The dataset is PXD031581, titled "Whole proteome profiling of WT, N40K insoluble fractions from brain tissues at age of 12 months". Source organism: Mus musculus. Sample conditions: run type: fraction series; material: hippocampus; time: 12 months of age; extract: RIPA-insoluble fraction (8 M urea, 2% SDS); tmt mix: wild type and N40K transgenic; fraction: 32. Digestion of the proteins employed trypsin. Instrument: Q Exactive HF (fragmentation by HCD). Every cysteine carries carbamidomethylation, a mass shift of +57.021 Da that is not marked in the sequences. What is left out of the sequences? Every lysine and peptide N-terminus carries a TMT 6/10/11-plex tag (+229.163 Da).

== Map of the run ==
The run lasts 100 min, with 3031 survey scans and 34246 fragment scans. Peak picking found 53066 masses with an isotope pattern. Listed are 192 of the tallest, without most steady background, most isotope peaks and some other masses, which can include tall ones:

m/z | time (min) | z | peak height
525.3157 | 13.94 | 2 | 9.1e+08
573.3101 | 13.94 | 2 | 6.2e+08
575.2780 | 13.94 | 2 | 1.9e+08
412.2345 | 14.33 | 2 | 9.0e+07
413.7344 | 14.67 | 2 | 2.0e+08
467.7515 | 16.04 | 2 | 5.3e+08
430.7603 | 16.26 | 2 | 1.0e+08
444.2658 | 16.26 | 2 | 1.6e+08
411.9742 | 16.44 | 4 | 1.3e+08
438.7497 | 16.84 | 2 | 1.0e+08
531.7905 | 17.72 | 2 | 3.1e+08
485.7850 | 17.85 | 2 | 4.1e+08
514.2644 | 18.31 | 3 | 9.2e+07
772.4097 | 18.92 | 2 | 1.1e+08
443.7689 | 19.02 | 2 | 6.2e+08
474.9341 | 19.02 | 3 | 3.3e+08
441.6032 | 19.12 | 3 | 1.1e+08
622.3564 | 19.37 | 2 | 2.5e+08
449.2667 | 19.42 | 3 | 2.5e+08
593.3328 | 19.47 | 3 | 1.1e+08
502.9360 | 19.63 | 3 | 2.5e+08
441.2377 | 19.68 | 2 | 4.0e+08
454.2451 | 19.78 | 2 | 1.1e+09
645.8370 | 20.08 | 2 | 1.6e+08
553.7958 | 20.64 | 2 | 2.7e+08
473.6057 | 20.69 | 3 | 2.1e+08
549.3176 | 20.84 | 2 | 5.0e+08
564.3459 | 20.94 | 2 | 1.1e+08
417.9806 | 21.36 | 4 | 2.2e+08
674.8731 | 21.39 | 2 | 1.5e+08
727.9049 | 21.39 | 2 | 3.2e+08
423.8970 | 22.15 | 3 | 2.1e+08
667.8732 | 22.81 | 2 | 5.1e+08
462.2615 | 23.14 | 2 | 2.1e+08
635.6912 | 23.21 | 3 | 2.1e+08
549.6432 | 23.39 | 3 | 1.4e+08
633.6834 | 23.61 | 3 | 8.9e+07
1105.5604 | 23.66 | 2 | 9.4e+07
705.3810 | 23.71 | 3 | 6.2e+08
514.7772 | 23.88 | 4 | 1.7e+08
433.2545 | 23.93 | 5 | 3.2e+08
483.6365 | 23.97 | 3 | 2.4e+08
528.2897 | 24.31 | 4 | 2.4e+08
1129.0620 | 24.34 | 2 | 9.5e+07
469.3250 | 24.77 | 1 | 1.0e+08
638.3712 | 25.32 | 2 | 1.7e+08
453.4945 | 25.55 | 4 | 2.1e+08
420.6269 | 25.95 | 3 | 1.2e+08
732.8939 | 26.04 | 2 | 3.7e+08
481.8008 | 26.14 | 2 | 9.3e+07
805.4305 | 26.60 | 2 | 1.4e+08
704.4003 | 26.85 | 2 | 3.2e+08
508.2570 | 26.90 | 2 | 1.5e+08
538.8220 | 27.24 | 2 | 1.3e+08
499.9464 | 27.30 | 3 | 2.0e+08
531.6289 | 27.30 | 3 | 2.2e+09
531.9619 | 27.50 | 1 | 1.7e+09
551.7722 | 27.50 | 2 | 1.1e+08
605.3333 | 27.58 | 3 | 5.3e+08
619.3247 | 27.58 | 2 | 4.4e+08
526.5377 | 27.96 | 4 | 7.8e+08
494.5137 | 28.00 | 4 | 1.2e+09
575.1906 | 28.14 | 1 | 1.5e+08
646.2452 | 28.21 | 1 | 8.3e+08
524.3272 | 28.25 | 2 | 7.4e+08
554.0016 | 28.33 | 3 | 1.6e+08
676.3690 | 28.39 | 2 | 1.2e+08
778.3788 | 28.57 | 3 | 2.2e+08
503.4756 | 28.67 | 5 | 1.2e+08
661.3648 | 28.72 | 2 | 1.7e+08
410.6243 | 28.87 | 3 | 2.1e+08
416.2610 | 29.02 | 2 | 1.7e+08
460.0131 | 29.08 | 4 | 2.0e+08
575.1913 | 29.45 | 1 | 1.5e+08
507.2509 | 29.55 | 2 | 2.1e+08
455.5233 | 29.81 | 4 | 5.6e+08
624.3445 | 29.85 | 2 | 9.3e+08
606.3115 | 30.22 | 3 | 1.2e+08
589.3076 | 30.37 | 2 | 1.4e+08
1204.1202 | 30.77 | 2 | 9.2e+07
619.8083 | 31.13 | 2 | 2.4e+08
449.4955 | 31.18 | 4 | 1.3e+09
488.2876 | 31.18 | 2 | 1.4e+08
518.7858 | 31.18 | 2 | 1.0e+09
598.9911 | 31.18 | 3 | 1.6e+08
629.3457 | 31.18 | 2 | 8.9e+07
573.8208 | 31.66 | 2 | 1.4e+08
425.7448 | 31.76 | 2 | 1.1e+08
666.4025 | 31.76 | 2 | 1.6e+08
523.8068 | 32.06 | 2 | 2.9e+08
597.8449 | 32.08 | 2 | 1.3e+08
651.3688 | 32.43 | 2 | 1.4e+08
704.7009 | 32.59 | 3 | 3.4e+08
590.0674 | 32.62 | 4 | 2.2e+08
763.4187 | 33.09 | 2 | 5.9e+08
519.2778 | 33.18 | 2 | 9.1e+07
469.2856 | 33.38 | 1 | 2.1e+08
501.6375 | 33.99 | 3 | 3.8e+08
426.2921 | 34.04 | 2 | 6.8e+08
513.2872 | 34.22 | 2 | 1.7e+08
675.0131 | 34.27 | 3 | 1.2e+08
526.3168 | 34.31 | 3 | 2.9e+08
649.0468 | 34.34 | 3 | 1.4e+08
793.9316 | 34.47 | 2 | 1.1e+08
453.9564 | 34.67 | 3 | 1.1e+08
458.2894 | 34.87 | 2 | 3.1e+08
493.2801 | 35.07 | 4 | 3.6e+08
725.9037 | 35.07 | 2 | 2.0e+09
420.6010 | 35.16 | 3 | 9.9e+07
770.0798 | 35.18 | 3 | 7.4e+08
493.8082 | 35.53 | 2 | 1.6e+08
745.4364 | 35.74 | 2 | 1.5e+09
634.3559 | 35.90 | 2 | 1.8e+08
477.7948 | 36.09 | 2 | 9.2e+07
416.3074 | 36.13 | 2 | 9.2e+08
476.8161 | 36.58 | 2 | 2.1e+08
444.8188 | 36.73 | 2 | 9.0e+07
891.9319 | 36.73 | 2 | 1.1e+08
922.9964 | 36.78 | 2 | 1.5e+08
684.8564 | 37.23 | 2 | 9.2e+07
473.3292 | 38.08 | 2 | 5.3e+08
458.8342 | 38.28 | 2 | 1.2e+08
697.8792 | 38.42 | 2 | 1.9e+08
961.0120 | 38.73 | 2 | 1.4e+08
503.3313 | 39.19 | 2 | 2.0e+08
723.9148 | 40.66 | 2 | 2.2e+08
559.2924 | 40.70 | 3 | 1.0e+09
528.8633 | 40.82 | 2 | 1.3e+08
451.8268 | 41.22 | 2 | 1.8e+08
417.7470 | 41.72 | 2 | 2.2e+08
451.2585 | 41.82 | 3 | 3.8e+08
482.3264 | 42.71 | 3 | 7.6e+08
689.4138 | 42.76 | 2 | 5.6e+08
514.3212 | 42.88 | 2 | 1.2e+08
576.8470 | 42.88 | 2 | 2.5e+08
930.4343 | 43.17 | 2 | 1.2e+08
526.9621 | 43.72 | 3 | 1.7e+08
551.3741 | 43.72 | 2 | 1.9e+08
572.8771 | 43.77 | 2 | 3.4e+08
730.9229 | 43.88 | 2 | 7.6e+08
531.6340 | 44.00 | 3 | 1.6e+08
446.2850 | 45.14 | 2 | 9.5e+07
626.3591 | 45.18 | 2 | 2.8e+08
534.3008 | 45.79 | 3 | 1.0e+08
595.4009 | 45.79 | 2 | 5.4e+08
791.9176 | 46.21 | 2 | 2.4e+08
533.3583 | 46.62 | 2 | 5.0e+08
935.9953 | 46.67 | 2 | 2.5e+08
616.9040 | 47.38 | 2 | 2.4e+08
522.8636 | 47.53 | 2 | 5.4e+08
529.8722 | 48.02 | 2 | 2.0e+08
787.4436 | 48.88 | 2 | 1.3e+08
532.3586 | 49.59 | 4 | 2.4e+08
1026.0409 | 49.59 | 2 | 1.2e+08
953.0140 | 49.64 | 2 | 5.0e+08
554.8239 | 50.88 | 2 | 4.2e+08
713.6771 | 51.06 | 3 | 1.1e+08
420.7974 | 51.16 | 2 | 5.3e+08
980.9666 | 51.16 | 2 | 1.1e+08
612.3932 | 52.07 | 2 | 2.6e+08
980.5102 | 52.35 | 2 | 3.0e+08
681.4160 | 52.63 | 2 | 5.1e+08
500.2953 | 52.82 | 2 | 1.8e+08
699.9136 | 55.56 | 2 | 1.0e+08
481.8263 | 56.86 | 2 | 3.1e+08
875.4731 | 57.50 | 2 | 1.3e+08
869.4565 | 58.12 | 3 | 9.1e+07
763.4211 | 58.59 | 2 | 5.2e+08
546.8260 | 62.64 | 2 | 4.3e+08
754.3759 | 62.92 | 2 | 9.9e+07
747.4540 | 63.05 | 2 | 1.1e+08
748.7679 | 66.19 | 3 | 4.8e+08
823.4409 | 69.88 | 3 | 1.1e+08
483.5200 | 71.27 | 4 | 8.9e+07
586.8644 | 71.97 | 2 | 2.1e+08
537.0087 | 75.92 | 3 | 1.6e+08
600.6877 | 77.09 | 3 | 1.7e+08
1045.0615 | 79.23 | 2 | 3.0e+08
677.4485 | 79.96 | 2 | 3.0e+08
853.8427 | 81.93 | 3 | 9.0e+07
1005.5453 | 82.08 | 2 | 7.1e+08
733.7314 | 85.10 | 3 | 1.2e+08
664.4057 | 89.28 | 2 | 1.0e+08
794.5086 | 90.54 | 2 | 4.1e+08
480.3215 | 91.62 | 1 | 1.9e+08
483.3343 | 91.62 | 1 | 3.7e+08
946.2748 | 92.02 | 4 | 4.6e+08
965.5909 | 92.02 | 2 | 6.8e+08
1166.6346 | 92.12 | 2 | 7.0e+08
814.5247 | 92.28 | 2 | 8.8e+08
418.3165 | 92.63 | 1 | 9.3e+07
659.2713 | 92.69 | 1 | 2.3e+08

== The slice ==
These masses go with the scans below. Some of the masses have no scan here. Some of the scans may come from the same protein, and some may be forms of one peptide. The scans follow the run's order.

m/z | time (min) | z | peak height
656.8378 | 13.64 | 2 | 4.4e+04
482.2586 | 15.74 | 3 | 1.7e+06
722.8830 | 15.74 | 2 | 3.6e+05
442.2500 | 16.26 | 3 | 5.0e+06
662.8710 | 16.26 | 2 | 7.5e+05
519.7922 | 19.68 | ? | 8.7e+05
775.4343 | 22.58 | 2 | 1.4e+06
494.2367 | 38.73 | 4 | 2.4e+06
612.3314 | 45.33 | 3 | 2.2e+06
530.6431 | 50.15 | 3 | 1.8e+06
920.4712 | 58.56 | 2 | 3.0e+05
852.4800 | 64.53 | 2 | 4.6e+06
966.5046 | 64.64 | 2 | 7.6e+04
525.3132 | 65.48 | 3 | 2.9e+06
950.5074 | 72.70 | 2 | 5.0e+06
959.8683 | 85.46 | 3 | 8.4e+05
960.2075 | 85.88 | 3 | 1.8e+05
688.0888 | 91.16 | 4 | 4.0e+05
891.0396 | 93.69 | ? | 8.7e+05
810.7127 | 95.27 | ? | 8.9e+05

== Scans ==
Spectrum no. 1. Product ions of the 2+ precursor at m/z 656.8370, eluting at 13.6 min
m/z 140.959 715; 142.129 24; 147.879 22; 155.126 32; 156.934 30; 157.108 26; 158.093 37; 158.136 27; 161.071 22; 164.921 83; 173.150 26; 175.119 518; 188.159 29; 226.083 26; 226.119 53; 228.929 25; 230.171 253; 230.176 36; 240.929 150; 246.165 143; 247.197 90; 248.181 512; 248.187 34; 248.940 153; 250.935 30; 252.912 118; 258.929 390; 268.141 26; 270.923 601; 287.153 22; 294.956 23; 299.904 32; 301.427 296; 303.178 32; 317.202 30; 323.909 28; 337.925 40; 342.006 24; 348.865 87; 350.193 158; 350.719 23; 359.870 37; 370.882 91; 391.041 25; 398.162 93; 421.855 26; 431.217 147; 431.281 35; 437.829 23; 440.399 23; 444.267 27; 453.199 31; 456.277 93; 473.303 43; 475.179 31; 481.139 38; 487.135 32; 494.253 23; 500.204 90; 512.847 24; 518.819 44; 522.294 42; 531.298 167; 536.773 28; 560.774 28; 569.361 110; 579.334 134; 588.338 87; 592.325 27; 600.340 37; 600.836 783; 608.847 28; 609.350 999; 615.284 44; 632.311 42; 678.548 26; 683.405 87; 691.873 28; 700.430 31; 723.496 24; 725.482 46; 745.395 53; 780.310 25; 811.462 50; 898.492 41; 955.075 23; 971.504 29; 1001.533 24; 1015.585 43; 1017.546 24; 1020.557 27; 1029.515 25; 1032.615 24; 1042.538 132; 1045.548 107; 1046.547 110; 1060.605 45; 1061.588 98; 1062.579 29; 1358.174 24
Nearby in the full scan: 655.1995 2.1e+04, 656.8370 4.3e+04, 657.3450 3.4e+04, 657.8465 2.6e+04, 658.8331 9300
Plausible peptides: not identified

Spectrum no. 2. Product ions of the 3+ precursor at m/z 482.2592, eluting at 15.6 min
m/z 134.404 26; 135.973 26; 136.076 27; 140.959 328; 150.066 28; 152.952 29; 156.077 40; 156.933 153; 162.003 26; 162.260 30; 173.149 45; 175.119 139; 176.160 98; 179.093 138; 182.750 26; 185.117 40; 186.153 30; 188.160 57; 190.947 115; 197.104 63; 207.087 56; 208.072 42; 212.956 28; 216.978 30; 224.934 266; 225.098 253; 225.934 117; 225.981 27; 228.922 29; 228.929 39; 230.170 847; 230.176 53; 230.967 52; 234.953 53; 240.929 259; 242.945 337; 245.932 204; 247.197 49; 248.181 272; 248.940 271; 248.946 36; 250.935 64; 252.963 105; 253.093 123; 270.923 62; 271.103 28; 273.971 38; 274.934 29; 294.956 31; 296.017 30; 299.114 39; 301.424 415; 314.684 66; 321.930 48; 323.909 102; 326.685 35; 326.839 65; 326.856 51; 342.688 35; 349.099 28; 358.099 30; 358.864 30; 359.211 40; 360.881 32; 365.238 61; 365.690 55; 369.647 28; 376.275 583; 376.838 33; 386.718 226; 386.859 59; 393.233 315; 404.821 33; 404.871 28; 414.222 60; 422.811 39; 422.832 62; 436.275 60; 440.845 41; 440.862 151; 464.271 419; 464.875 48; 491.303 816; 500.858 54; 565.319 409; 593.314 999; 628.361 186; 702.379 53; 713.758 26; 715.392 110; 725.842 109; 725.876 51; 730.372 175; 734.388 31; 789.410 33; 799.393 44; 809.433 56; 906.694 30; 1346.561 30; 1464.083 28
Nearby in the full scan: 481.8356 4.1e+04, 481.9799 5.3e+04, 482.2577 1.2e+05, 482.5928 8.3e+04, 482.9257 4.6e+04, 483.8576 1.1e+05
Plausible peptides:
* YAEHSHDK (0.99)
Source protein: Ryanodine receptor 2 (Ryr2, E9Q401) (or a close relative)
Interpreted peaks: {"136.076": "Imm-Y", "230.170": "intact tag", "314.684": "y3^2", "365.238": "a1", "365.690": "b4^2", "376.275": "y1", "393.233": "b1", "436.275": "a2", "464.271": "b2", "491.303": "y2", "565.319": "a3", "593.314": "b3", "628.361": "y3", "702.379": "a4", "715.392": "y4", "730.372": "b4", "799.393": "b5-H2O"}

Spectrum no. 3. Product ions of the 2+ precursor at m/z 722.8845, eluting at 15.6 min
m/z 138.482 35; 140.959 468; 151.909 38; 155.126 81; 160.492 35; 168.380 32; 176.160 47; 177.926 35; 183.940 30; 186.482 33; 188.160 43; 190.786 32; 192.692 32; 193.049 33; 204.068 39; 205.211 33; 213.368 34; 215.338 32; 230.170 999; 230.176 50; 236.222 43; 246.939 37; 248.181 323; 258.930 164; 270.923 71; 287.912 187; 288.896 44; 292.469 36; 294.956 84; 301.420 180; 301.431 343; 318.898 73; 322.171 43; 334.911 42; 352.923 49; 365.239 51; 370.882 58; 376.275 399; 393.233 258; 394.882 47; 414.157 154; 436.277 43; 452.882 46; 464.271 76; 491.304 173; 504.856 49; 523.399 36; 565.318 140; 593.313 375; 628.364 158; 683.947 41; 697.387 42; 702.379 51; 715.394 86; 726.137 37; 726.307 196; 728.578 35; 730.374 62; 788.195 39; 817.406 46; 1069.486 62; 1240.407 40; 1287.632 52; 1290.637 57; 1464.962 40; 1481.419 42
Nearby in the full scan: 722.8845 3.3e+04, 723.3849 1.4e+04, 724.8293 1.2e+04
Same neutral mass as scan 2, in a different charge state and at about the same time. The peaks in common include that scan's b1, b2, b3, b4, y1, y2, y3 and y4.
Plausible peptides:
* YAEHSHDK (0.99)
Source protein: Ryanodine receptor 2 (Ryr2, E9Q401) (or a close relative)
Interpreted peaks: {"230.170": "intact tag", "365.239": "a1", "376.275": "y1", "393.233": "b1", "436.277": "a2", "464.271": "b2", "491.304": "y2", "565.318": "a3", "593.313": "b3", "628.364": "y3", "697.387": "y4-H2O", "702.379": "a4", "715.394": "y4", "730.374": "b4", "817.406": "b5", "1069.486": "b7"}

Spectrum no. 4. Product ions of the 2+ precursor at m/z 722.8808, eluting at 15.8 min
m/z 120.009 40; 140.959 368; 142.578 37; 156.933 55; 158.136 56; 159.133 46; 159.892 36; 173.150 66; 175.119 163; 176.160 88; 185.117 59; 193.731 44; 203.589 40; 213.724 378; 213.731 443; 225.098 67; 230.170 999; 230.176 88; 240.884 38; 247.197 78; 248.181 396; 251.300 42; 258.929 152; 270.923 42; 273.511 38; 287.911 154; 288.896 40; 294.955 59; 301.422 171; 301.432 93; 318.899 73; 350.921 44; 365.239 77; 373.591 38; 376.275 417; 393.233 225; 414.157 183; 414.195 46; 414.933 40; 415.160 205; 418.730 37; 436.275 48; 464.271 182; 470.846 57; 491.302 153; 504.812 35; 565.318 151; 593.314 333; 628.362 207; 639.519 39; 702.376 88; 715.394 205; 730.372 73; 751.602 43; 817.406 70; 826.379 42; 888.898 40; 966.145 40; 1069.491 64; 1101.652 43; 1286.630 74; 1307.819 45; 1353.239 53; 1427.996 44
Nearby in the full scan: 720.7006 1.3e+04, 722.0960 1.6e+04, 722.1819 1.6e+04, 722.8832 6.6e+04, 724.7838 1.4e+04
Same precursor as scan 3 and at about the same time. Shared peaks include scan 3's b3, b4, b5, b7, y1, y2, y3 and y4.
Plausible peptides:
* YAEHSHDK (0.99)
Source protein: Ryanodine receptor 2 (Ryr2, E9Q401) (or a close relative)
Interpreted peaks: {"230.170": "intact tag", "365.239": "a1", "376.275": "y1", "393.233": "b1", "436.275": "a2", "464.271": "b2", "491.302": "y2", "565.318": "a3", "593.314": "b3", "628.362": "y3", "702.376": "a4", "715.394": "y4", "730.372": "b4", "817.406": "b5", "1069.491": "b7"}

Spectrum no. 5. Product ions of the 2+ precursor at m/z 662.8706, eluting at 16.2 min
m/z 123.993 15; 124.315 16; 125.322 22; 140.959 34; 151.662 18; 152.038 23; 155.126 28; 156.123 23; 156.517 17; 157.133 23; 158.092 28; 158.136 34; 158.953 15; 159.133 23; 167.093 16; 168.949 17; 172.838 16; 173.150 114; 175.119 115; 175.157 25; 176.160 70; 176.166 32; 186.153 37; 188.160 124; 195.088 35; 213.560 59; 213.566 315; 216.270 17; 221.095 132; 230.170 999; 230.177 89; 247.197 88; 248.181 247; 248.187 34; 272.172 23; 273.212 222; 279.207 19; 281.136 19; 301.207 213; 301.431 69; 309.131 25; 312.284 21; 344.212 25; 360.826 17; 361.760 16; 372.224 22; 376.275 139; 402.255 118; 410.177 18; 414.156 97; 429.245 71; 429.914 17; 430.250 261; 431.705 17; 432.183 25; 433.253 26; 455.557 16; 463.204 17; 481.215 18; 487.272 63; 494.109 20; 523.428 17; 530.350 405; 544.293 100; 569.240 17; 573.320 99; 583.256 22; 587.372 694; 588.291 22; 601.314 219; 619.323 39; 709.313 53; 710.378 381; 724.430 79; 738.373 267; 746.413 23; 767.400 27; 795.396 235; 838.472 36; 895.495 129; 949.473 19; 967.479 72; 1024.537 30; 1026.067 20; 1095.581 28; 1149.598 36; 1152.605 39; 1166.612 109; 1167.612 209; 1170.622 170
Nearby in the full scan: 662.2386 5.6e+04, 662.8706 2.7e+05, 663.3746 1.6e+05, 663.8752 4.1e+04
Plausible peptides:
* AEGGGHGPGK (0.99)
Source protein: 5'-AMP-activated protein kinase subunit beta-2 (Prkab2, Q6PAM0)
Interpreted peaks: {"230.170": "intact tag", "273.212": "a1", "301.207": "b1", "309.131": "int. GGGH", "376.275": "y1", "402.255": "a2", "430.250": "b2", "487.272": "b3", "530.350": "y3", "544.293": "b4", "573.320": "a5", "587.372": "y4", "601.314": "b5", "710.378": "a6", "724.430": "y5", "738.373": "b6", "767.400": "a7", "795.396": "b7", "838.472": "y7", "895.495": "y8", "949.473": "b9", "1024.537": "y9"}

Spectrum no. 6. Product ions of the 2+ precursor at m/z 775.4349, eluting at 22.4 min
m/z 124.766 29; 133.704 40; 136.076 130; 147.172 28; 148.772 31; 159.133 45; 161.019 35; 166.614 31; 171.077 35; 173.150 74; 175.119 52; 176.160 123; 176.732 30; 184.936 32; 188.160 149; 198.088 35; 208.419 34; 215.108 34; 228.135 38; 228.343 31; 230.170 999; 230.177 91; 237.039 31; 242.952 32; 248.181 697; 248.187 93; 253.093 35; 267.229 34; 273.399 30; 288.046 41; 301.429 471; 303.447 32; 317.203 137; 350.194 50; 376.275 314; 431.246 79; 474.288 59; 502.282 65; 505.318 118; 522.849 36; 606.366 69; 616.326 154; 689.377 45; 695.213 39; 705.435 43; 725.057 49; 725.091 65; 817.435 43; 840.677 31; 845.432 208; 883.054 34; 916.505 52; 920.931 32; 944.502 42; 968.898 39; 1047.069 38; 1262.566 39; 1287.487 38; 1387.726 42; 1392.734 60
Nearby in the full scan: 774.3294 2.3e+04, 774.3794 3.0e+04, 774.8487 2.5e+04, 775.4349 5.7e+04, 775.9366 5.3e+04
Plausible peptides:
* SGGANTQVTEK (0.99)
Source protein: E3 ubiquitin-protein ligase HECW1 (Hecw1, Q8K4P8)
Interpreted peaks: {"230.170": "intact tag", "317.203": "b1", "376.275": "y1", "431.246": "b3", "474.288": "a4", "502.282": "b4", "505.318": "y2", "606.366": "y3", "616.326": "b5", "705.435": "y4", "817.435": "a7", "845.432": "b7", "916.505": "a8", "944.502": "b8"}

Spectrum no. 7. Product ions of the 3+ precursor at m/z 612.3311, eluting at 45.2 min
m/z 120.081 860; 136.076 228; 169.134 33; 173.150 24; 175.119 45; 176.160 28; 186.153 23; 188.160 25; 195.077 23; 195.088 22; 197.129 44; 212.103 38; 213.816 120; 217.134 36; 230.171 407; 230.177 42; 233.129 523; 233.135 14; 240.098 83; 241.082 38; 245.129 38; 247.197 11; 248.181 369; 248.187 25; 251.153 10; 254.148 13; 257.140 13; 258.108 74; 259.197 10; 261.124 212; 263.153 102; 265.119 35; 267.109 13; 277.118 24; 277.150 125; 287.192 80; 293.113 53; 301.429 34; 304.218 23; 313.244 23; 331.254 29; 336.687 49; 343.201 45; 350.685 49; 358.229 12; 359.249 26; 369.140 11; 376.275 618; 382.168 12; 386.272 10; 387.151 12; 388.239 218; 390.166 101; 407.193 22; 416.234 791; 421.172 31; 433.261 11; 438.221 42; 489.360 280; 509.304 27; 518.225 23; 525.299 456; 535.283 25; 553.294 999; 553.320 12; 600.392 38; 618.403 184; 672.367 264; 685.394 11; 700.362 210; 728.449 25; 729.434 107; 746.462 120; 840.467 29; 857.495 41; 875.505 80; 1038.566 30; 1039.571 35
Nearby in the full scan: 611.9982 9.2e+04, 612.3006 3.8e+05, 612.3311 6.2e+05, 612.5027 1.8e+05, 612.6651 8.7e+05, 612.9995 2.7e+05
Plausible peptides:
* GEHFPYEQEIK (0.99)
Source protein: Ryanodine receptor 2 (Ryr2, E9Q401)
Interpreted peaks: {"120.081": "Imm-F", "136.076": "Imm-Y", "217.134": "int. FP-CO", "230.171": "intact tag", "233.129": "int. PY-CO", "240.098": "int. EQ-H2O", "245.129": "int. FP", "258.108": "int. EQ", "259.197": "a1", "261.124": "int. PY", "265.119": "int. YE-CO", "267.109": "int. EH", "277.150": "b3^2", "287.192": "b1", "293.113": "int. YE", "350.685": "b4^2", "359.249": "y1-NH3", "369.140": "int. EQE-H2O", "376.275": "y1", "387.151": "int. EQE", "388.239": "a2", "390.166": "int. PYE", "416.234": "b2", "421.172": "int. YEQ", "489.360": "y2", "518.225": "int. PYEQ", "525.299": "a3", "535.283": "b3-H2O", "553.294": "b3", "600.392": "y3-H2O", "618.403": "y3", "672.367": "a4", "700.362": "b4", "728.449": "y4-H2O", "729.434": "y4-NH3", "746.462": "y4", "857.495": "y5-H2O", "875.505": "y5", "1038.566": "y6", "1039.571": "y6 13C"}

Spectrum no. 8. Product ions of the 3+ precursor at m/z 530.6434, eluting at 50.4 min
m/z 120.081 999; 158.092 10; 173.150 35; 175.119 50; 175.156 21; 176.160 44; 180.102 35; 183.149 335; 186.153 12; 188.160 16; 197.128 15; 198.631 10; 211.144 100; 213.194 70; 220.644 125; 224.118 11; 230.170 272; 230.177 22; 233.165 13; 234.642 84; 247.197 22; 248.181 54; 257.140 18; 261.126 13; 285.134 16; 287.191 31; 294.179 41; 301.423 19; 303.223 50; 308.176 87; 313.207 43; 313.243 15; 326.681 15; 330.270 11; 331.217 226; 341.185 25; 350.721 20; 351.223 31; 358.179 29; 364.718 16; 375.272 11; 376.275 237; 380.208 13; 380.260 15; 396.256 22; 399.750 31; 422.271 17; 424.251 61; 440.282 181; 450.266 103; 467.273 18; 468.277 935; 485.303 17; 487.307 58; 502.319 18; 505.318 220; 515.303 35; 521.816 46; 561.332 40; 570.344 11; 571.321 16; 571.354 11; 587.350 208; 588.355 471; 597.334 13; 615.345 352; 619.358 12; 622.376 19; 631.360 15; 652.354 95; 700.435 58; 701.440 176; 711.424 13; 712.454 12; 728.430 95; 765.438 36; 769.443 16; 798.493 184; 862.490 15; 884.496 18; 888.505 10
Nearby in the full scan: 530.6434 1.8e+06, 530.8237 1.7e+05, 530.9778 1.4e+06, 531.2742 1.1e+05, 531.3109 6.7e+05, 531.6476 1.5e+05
Plausible peptides:
* THFLPLM[Oxidation]EK (0.99)
Source protein: Ryanodine receptor 2 (Ryr2, E9Q401)
Interpreted peaks: {"120.081": "Imm-F", "183.149": "int. LP-CO", "211.144": "int. LP", "230.170": "intact tag", "234.642": "b2^2", "257.140": "int. HF-CO", "261.126": "int. LM[Oxidation]", "285.134": "int. HF", "303.223": "a1", "308.176": "b3^2", "326.681": "y3^2", "331.217": "b1", "358.179": "int. PLM[Oxidation]", "364.718": "b4^2", "376.275": "y1", "440.282": "a2", "450.266": "b2-H2O", "468.277": "b2", "487.307": "y2-H2O", "505.318": "y2", "587.350": "a3", "588.355": "y3-CH4SO", "597.334": "b3-H2O", "615.345": "b3", "652.354": "y3", "700.435": "a4", "701.440": "y4-CH4SO", "728.430": "b4", "765.438": "y4", "798.493": "y5-CH4SO", "862.490": "y5"}

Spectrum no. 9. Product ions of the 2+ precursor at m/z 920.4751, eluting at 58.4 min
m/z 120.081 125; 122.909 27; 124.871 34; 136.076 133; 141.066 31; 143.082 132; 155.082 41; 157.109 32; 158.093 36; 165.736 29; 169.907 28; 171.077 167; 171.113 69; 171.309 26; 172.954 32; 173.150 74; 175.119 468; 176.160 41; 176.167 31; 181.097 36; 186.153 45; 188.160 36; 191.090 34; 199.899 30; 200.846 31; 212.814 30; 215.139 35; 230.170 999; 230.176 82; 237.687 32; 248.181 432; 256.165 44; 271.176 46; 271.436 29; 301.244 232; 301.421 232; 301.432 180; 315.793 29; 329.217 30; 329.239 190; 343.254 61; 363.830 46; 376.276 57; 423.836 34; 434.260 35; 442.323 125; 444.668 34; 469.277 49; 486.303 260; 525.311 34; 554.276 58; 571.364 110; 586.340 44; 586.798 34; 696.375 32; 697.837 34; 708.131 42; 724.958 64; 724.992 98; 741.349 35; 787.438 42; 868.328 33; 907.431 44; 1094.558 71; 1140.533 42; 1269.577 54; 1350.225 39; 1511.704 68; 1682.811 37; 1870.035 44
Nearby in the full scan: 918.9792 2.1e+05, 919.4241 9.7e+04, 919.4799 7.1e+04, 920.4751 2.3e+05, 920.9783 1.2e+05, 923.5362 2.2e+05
Plausible peptides:
* VLEESSGYMEPTLR (0.99)
Source protein: Ryanodine receptor 2 (Ryr2, E9Q401)
Interpreted peaks: {"136.076": "Imm-Y", "157.109": "y1-H2O", "158.093": "y1-NH3", "175.119": "y1", "230.170": "intact tag", "271.176": "y2-NH3", "301.244": "a1", "329.239": "b1", "442.323": "b2", "469.277": "y4-NH3", "486.303": "y4", "571.364": "b3", "787.438": "b5", "1094.558": "b8", "1140.533": "y10", "1269.577": "y11", "1511.704": "y13"}

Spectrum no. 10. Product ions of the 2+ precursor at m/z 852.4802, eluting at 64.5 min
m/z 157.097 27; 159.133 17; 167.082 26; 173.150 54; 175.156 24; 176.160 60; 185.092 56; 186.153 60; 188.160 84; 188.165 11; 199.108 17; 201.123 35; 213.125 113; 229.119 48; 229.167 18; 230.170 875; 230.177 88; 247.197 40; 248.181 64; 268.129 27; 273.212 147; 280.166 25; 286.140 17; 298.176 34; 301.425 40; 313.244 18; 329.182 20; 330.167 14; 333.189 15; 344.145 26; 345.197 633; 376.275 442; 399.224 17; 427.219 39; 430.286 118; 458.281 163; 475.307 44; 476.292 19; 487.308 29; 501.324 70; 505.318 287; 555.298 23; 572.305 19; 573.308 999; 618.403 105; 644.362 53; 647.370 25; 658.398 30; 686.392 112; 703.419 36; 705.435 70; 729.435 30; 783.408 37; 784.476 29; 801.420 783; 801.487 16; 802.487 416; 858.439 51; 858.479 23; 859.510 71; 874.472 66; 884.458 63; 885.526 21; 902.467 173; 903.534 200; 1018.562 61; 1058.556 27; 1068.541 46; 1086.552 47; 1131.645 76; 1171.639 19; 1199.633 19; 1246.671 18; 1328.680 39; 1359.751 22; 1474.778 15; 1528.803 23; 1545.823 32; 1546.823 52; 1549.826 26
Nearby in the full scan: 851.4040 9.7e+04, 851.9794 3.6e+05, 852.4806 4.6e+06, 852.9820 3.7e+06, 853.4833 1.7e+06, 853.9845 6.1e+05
Plausible peptides:
* DLDLDTPSIEK (0.99)
Source protein: Ryanodine receptor 2 (Ryr2, E9Q401)
Interpreted peaks: {"157.097": "int. PS-CO", "167.082": "int. PS-H2O", "185.092": "int. PS", "199.108": "int. TP", "201.123": "int. SI", "229.119": "int. LD", "230.170": "intact tag", "268.129": "int. TPS-H2O", "280.166": "int. PSI-H2O", "286.140": "int. TPS", "298.176": "int. PSI", "330.167": "int. LDT", "344.145": "int. DLD", "345.197": "b1", "376.275": "y1", "399.224": "int. TPSI", "427.219": "int. LDTP", "430.286": "a2", "458.281": "b2", "487.308": "y2-H2O", "505.318": "y2", "555.298": "b3-H2O", "573.308": "b3", "618.403": "y3", "658.398": "a4", "686.392": "b4", "705.435": "y4", "783.408": "b5-H2O", "784.476": "y5-H2O", "801.420": "b5", "802.487": "y5", "874.472": "a6", "884.458": "b6-H2O", "885.526": "y6-H2O", "902.467": "b6", "903.534": "y6", "1018.562": "y7", "1058.556": "a8", "1068.541": "b8-H2O", "1086.552": "b8", "1131.645": "y8", "1171.639": "a9", "1199.633": "b9", "1246.671": "y9", "1328.680": "b10", "1359.751": "y10"}

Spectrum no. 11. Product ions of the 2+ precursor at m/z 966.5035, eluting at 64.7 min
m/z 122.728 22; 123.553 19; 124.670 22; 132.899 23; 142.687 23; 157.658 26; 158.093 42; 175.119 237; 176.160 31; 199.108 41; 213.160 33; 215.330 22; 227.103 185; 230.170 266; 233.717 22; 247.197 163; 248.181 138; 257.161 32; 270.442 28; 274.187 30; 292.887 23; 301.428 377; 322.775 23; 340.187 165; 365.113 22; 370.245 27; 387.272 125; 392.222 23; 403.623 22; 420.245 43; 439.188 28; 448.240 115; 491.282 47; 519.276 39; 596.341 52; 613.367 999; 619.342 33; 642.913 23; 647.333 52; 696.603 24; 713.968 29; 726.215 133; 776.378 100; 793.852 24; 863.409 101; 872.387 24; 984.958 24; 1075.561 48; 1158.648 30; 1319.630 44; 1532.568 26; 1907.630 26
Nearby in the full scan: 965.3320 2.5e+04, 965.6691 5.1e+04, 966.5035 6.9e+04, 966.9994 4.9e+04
Plausible peptides:
* W[Dioxidation]AQESVIEDPELVR (0.90)
Source protein: Ryanodine receptor 2 (Ryr2, E9Q401)
Interpreted peaks: {"158.093": "y1-NH3", "175.119": "y1", "199.108": "int. PE-CO", "213.160": "int. VI", "227.103": "int. PE", "230.170": "intact tag", "257.161": "y2-NH3", "274.187": "y2", "340.187": "int. PEL", "370.245": "y3-NH3", "387.272": "y3", "420.245": "a1", "448.240": "b1", "491.282": "a2", "519.276": "b2", "596.341": "y5-NH3", "613.367": "y5", "619.342": "a3", "647.333": "b3", "776.378": "b4", "863.409": "b5", "1075.561": "b7", "1319.630": "b9"}

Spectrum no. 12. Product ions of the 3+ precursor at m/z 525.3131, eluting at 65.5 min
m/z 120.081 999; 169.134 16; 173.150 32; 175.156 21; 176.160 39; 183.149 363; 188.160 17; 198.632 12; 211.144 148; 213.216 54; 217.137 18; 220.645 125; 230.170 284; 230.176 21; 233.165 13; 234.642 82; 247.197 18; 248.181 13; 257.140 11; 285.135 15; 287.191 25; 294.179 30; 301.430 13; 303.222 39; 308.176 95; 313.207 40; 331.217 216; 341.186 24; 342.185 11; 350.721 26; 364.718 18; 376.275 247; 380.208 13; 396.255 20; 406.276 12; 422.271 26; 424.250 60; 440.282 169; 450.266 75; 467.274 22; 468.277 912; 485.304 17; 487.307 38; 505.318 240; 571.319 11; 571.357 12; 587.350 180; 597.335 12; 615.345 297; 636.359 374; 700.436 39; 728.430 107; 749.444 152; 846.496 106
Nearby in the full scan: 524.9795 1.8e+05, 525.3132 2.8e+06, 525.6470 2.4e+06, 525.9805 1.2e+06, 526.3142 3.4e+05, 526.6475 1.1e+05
Compared with scan 8, this peptide measures about 15.99 Da lighter. The peaks in common include scan 8's b2, b2^2, b3, b3^2, b4, b4^2, y1 and y2. Shifted by that mass: scan 8's y3 to 636.359, y4 to 749.444, y5 to 846.496.
Plausible peptides:
* THFLPLMEK (0.99)
Source protein: Ryanodine receptor 2 (Ryr2, E9Q401)
Interpreted peaks: {"120.081": "Imm-F", "183.149": "int. LP-CO", "211.144": "int. LP", "230.170": "intact tag", "234.642": "b2^2", "257.140": "int. HF-CO", "285.135": "int. HF", "303.222": "a1", "308.176": "b3^2", "331.217": "b1", "342.185": "int. PLM", "364.718": "b4^2", "376.275": "y1", "440.282": "a2", "450.266": "b2-H2O", "468.277": "b2", "487.307": "y2-H2O", "505.318": "y2", "587.350": "a3", "597.335": "b3-H2O", "615.345": "b3", "636.359": "y3", "700.436": "a4", "728.430": "b4", "749.444": "y4", "846.496": "y5"}

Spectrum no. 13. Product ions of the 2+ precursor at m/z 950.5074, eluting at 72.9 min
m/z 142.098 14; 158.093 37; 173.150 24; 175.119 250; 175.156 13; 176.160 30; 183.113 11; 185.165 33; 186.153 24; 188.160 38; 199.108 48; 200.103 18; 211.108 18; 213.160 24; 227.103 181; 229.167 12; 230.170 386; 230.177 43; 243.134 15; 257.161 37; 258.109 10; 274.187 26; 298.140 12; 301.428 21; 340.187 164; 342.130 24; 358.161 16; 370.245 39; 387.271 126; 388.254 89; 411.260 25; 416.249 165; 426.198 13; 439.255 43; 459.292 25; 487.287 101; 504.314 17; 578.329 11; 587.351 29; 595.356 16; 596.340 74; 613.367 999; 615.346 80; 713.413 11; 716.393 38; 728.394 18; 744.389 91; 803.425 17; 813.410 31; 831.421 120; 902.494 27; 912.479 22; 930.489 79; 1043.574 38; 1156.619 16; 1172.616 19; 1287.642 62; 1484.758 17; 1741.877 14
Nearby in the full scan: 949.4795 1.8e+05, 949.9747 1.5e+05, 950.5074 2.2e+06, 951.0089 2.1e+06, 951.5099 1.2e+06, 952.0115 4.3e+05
Compared with scan 11, the neutral mass is about 31.99 Da lighter. The peaks in common include scan 11's y1, y2, y3 and y5. Moved by the same mass: scan 11's b1 to 416.249, b2 to 487.287, b3 to 615.346, b4 to 744.389, b5 to 831.421.
Plausible peptides:
* WAQESVIEDPELVR (0.99)
Source protein: Ryanodine receptor 2 (Ryr2, E9Q401)
Interpreted peaks: {"158.093": "y1-NH3", "175.119": "y1", "185.165": "int. VI-CO", "199.108": "int. PE-CO", "200.103": "int. AQ", "213.160": "int. VI", "227.103": "int. PE", "230.170": "intact tag", "243.134": "int. IE", "257.161": "y2-NH3", "258.109": "int. QE", "274.187": "y2", "340.187": "int. PEL", "342.130": "int. EDP", "358.161": "int. IED", "370.245": "y3-NH3", "387.271": "y3", "388.254": "a1", "416.249": "b1", "439.255": "int. PELV", "459.292": "a2", "487.287": "b2", "587.351": "a3", "595.356": "y5-H2O", "596.340": "y5-NH3", "613.367": "y5", "615.346": "b3", "716.393": "a4", "728.394": "y6", "744.389": "b4", "803.425": "a5", "813.410": "b5-H2O", "831.421": "b5", "902.494": "a6", "912.479": "b6-H2O", "930.489": "b6", "1043.574": "b7", "1156.619": "y10", "1172.616": "b8", "1287.642": "b9", "1484.758": "y13"}

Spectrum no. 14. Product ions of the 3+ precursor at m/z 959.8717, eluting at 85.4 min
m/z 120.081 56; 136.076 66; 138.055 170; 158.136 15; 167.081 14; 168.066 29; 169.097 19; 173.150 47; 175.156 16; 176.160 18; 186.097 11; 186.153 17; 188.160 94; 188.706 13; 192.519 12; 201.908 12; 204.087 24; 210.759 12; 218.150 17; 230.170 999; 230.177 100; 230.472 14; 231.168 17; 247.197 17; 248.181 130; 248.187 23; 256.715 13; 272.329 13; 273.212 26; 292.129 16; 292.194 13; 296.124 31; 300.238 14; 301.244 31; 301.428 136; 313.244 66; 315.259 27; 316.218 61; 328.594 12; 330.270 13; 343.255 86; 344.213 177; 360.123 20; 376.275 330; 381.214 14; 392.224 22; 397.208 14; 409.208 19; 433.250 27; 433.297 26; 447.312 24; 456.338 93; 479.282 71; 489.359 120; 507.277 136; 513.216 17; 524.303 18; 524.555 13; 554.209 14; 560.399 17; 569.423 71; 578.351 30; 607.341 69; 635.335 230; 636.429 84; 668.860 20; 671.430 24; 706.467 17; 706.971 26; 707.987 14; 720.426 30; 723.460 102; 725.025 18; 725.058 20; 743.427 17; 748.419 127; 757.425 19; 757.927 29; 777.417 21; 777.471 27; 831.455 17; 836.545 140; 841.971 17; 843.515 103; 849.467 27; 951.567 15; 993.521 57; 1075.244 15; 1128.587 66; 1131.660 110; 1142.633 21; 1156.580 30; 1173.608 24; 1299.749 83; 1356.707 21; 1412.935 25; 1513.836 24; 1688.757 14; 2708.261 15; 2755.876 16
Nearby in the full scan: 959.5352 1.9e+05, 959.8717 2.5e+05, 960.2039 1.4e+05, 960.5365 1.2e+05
Plausible peptides:
* NYQLTSGYKPAPM[Oxidation]DLSFIK via the M+1 peak (0.70)
* NYQLTSGYKP[Oxidation]APMDLSFIK via the M+1 peak (0.15)
* NYQLTSGYKPAP[Oxidation]MDLSFIK via the M+1 peak (0.15)
Same sequence; the site is what is uncertain.
Source protein: Ryanodine receptor 2 (Ryr2, E9Q401)
Interpreted peaks for the first candidate: {"120.081": "Imm-F", "136.076": "Imm-Y", "230.170": "intact tag", "316.218": "a1", "344.213": "b1", "360.123": "int. PM[Oxidation]D", "376.275": "y1", "479.282": "a2", "489.359": "y2", "507.277": "b2", "578.351": "int. GYK", "607.341": "a3", "635.335": "b3", "636.429": "y3", "720.426": "a4", "723.460": "y4", "748.419": "b4", "757.425": "b9^2", "757.927": "b9^2 13C", "831.455": "b5-H2O", "836.545": "y5", "849.467": "b5", "951.567": "y6", "993.521": "b7", "1128.587": "a8", "1131.660": "y8-CH4SO", "1156.580": "b8", "1299.749": "y10-CH4SO", "1513.836": "b9"}

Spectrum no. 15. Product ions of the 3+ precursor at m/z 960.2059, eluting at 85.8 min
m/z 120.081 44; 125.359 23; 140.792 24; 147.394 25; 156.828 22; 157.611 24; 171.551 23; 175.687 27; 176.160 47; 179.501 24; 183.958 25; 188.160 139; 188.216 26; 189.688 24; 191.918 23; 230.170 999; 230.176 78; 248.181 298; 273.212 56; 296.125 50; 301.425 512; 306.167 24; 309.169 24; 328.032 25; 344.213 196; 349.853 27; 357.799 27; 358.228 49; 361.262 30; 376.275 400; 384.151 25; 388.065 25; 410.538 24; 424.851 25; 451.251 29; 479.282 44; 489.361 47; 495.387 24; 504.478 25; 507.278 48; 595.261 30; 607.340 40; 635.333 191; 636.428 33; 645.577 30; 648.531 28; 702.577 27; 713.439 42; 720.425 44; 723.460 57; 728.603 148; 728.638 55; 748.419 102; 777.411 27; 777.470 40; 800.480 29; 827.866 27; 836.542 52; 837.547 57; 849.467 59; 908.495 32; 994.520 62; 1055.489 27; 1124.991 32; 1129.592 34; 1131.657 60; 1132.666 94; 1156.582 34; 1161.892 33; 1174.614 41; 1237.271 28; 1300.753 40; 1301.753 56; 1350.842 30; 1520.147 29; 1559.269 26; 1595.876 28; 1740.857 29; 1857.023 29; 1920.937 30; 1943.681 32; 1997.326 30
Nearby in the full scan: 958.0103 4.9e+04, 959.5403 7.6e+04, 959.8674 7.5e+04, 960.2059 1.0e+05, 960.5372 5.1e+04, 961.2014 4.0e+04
Plausible peptides:
* NYQLTSGYKPAPM[Oxidation]DLSFIK via the M+2 peak (0.80)
* NYQLTSGYKP[Oxidation]APMDLSFIK via the M+2 peak (0.10)
* NYQLTSGYKPAP[Oxidation]MDLSFIK via the M+2 peak (0.10)
Same sequence; the site is what is uncertain.
Source protein: Ryanodine receptor 2 (Ryr2, E9Q401)
Interpreted peaks for the first candidate: {"120.081": "Imm-F", "230.170": "intact tag", "344.213": "b1", "376.275": "y1", "479.282": "a2", "489.361": "y2", "507.278": "b2", "607.340": "a3", "635.333": "b3", "636.428": "y3", "720.425": "a4", "723.460": "y4", "748.419": "b4", "836.542": "y5", "837.547": "y5 13C", "849.467": "b5", "1131.657": "y8-CH4SO", "1132.666": "y8-CH4SO 13C", "1156.582": "b8"}

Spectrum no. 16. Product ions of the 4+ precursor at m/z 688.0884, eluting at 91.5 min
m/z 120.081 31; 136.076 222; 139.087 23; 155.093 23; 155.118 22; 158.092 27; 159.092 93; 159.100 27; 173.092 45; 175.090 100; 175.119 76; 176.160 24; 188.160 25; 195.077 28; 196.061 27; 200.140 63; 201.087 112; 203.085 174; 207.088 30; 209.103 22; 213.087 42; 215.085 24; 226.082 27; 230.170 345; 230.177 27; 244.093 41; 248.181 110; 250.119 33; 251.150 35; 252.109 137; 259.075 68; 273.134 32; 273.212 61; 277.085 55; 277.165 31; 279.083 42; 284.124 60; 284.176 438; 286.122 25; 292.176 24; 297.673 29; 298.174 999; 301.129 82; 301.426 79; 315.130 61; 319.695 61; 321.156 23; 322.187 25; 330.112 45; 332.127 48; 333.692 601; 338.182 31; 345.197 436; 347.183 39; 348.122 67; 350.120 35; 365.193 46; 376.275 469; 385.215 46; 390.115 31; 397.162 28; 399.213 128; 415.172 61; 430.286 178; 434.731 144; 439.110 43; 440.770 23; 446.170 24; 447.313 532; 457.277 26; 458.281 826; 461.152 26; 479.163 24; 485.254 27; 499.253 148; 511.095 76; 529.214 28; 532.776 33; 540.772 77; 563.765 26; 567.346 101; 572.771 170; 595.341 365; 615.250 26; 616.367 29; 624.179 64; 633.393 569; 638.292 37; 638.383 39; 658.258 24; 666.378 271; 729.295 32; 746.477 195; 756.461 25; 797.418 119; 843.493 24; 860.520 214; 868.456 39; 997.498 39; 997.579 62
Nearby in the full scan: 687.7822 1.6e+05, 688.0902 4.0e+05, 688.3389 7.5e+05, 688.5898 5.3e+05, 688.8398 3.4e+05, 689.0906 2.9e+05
Plausible peptides:
* DLHAMAEM[Oxidation]MAENYHNIWAK (0.95)
* DLHAMAEMM[Oxidation]AENYHNIWAK (0.05)
Same sequence; the site is what is uncertain.
Source protein: Ryanodine receptor 2 (Ryr2, E9Q401)
Interpreted peaks for the first candidate: {"136.076": "Imm-Y", "159.092": "Imm-W", "173.092": "int. AE-CO", "175.090": "int. AM-CO", "201.087": "int. AE", "203.085": "int. AM", "209.103": "int. HA", "226.082": "int. EN-H2O", "230.170": "intact tag", "244.093": "int. EN", "251.150": "int. LH", "252.109": "int. HN", "259.075": "int. EM[Oxidation]-H2O", "273.134": "int. YH-CO", "277.085": "int. EM[Oxidation]", "279.083": "int. M[Oxidation]M", "298.174": "b3^2", "301.129": "int. YH", "315.130": "int. AEN", "322.187": "int. LHA", "330.112": "int. AEM[Oxidation]-H2O", "332.127": "int. MAE", "333.692": "b4^2", "345.197": "b1", "348.122": "int. AEM[Oxidation]", "350.120": "int. M[Oxidation]MA", "365.193": "int. HNI", "376.275": "y1", "399.213": "b5^2", "415.172": "int. NYH", "430.286": "a2", "434.731": "b6^2", "446.170": "int. MAEN", "447.313": "y2", "458.281": "b2", "479.163": "int. MAEM[Oxidation]", "485.254": "int. NIWA", "499.253": "b7^2", "529.214": "int. NYHN", "563.765": "b8-H2O^2", "567.346": "a3", "572.771": "b8^2", "595.341": "b3", "616.367": "y3-NH3", "633.393": "y3", "638.292": "b9^2", "638.383": "a4", "666.378": "b4", "746.477": "y4", "797.418": "b5", "843.493": "y5-NH3", "860.520": "y5", "868.456": "b6", "997.498": "b7", "997.579": "y6"}

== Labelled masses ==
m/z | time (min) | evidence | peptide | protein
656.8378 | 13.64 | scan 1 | unlabelled | -
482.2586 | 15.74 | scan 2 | YAEHSHDK | Ryr2 (or a close relative)
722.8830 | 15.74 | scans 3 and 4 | YAEHSHDK | Ryr2 (or a close relative)
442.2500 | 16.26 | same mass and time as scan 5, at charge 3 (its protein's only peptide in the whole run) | AEGGGHGPGK | Prkab2 (rests on one peptide)
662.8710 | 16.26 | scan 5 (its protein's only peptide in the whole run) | AEGGGHGPGK | Prkab2 (rests on one peptide)
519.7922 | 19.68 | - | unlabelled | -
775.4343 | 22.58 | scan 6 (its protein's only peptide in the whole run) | SGGANTQVTEK | Hecw1 (rests on one peptide)
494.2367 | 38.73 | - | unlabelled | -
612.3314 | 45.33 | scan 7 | GEHFPYEQEIK | Ryr2
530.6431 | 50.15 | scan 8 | THFLPLM[Oxidation]EK | Ryr2
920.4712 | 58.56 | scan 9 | VLEESSGYMEPTLR | Ryr2
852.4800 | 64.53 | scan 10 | DLDLDTPSIEK | Ryr2
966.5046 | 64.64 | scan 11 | W[Dioxidation]AQESVIEDPELVR | Ryr2
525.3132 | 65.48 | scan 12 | THFLPLMEK | Ryr2
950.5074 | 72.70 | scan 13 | WAQESVIEDPELVR | Ryr2
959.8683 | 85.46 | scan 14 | NYQLTSGYKPAPM[Oxidation]DLSFIK via the M+1 peak (site uncertain) | Ryr2
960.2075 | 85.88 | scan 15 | NYQLTSGYKPAPM[Oxidation]DLSFIK via the M+2 peak (site uncertain) | Ryr2
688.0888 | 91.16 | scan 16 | DLHAMAEM[Oxidation]MAENYHNIWAK (site uncertain) | Ryr2
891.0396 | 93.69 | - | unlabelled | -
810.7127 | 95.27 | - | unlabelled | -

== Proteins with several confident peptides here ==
- Scans 2, 3, 4, 7, 8, 9, 10, 11, 12, 13, 14, 15 and 16: 8 peptides of Ryanodine receptor 2 (Ryr2, E9Q401). These scans cover residues 969-987, 2068-2081, 2723-2730, 2835-2853, 2908-2918, 2950-2960, 3316-3324 and 4559-4572 of its 4966 residues. 1 of the peptides could also come from a close relative.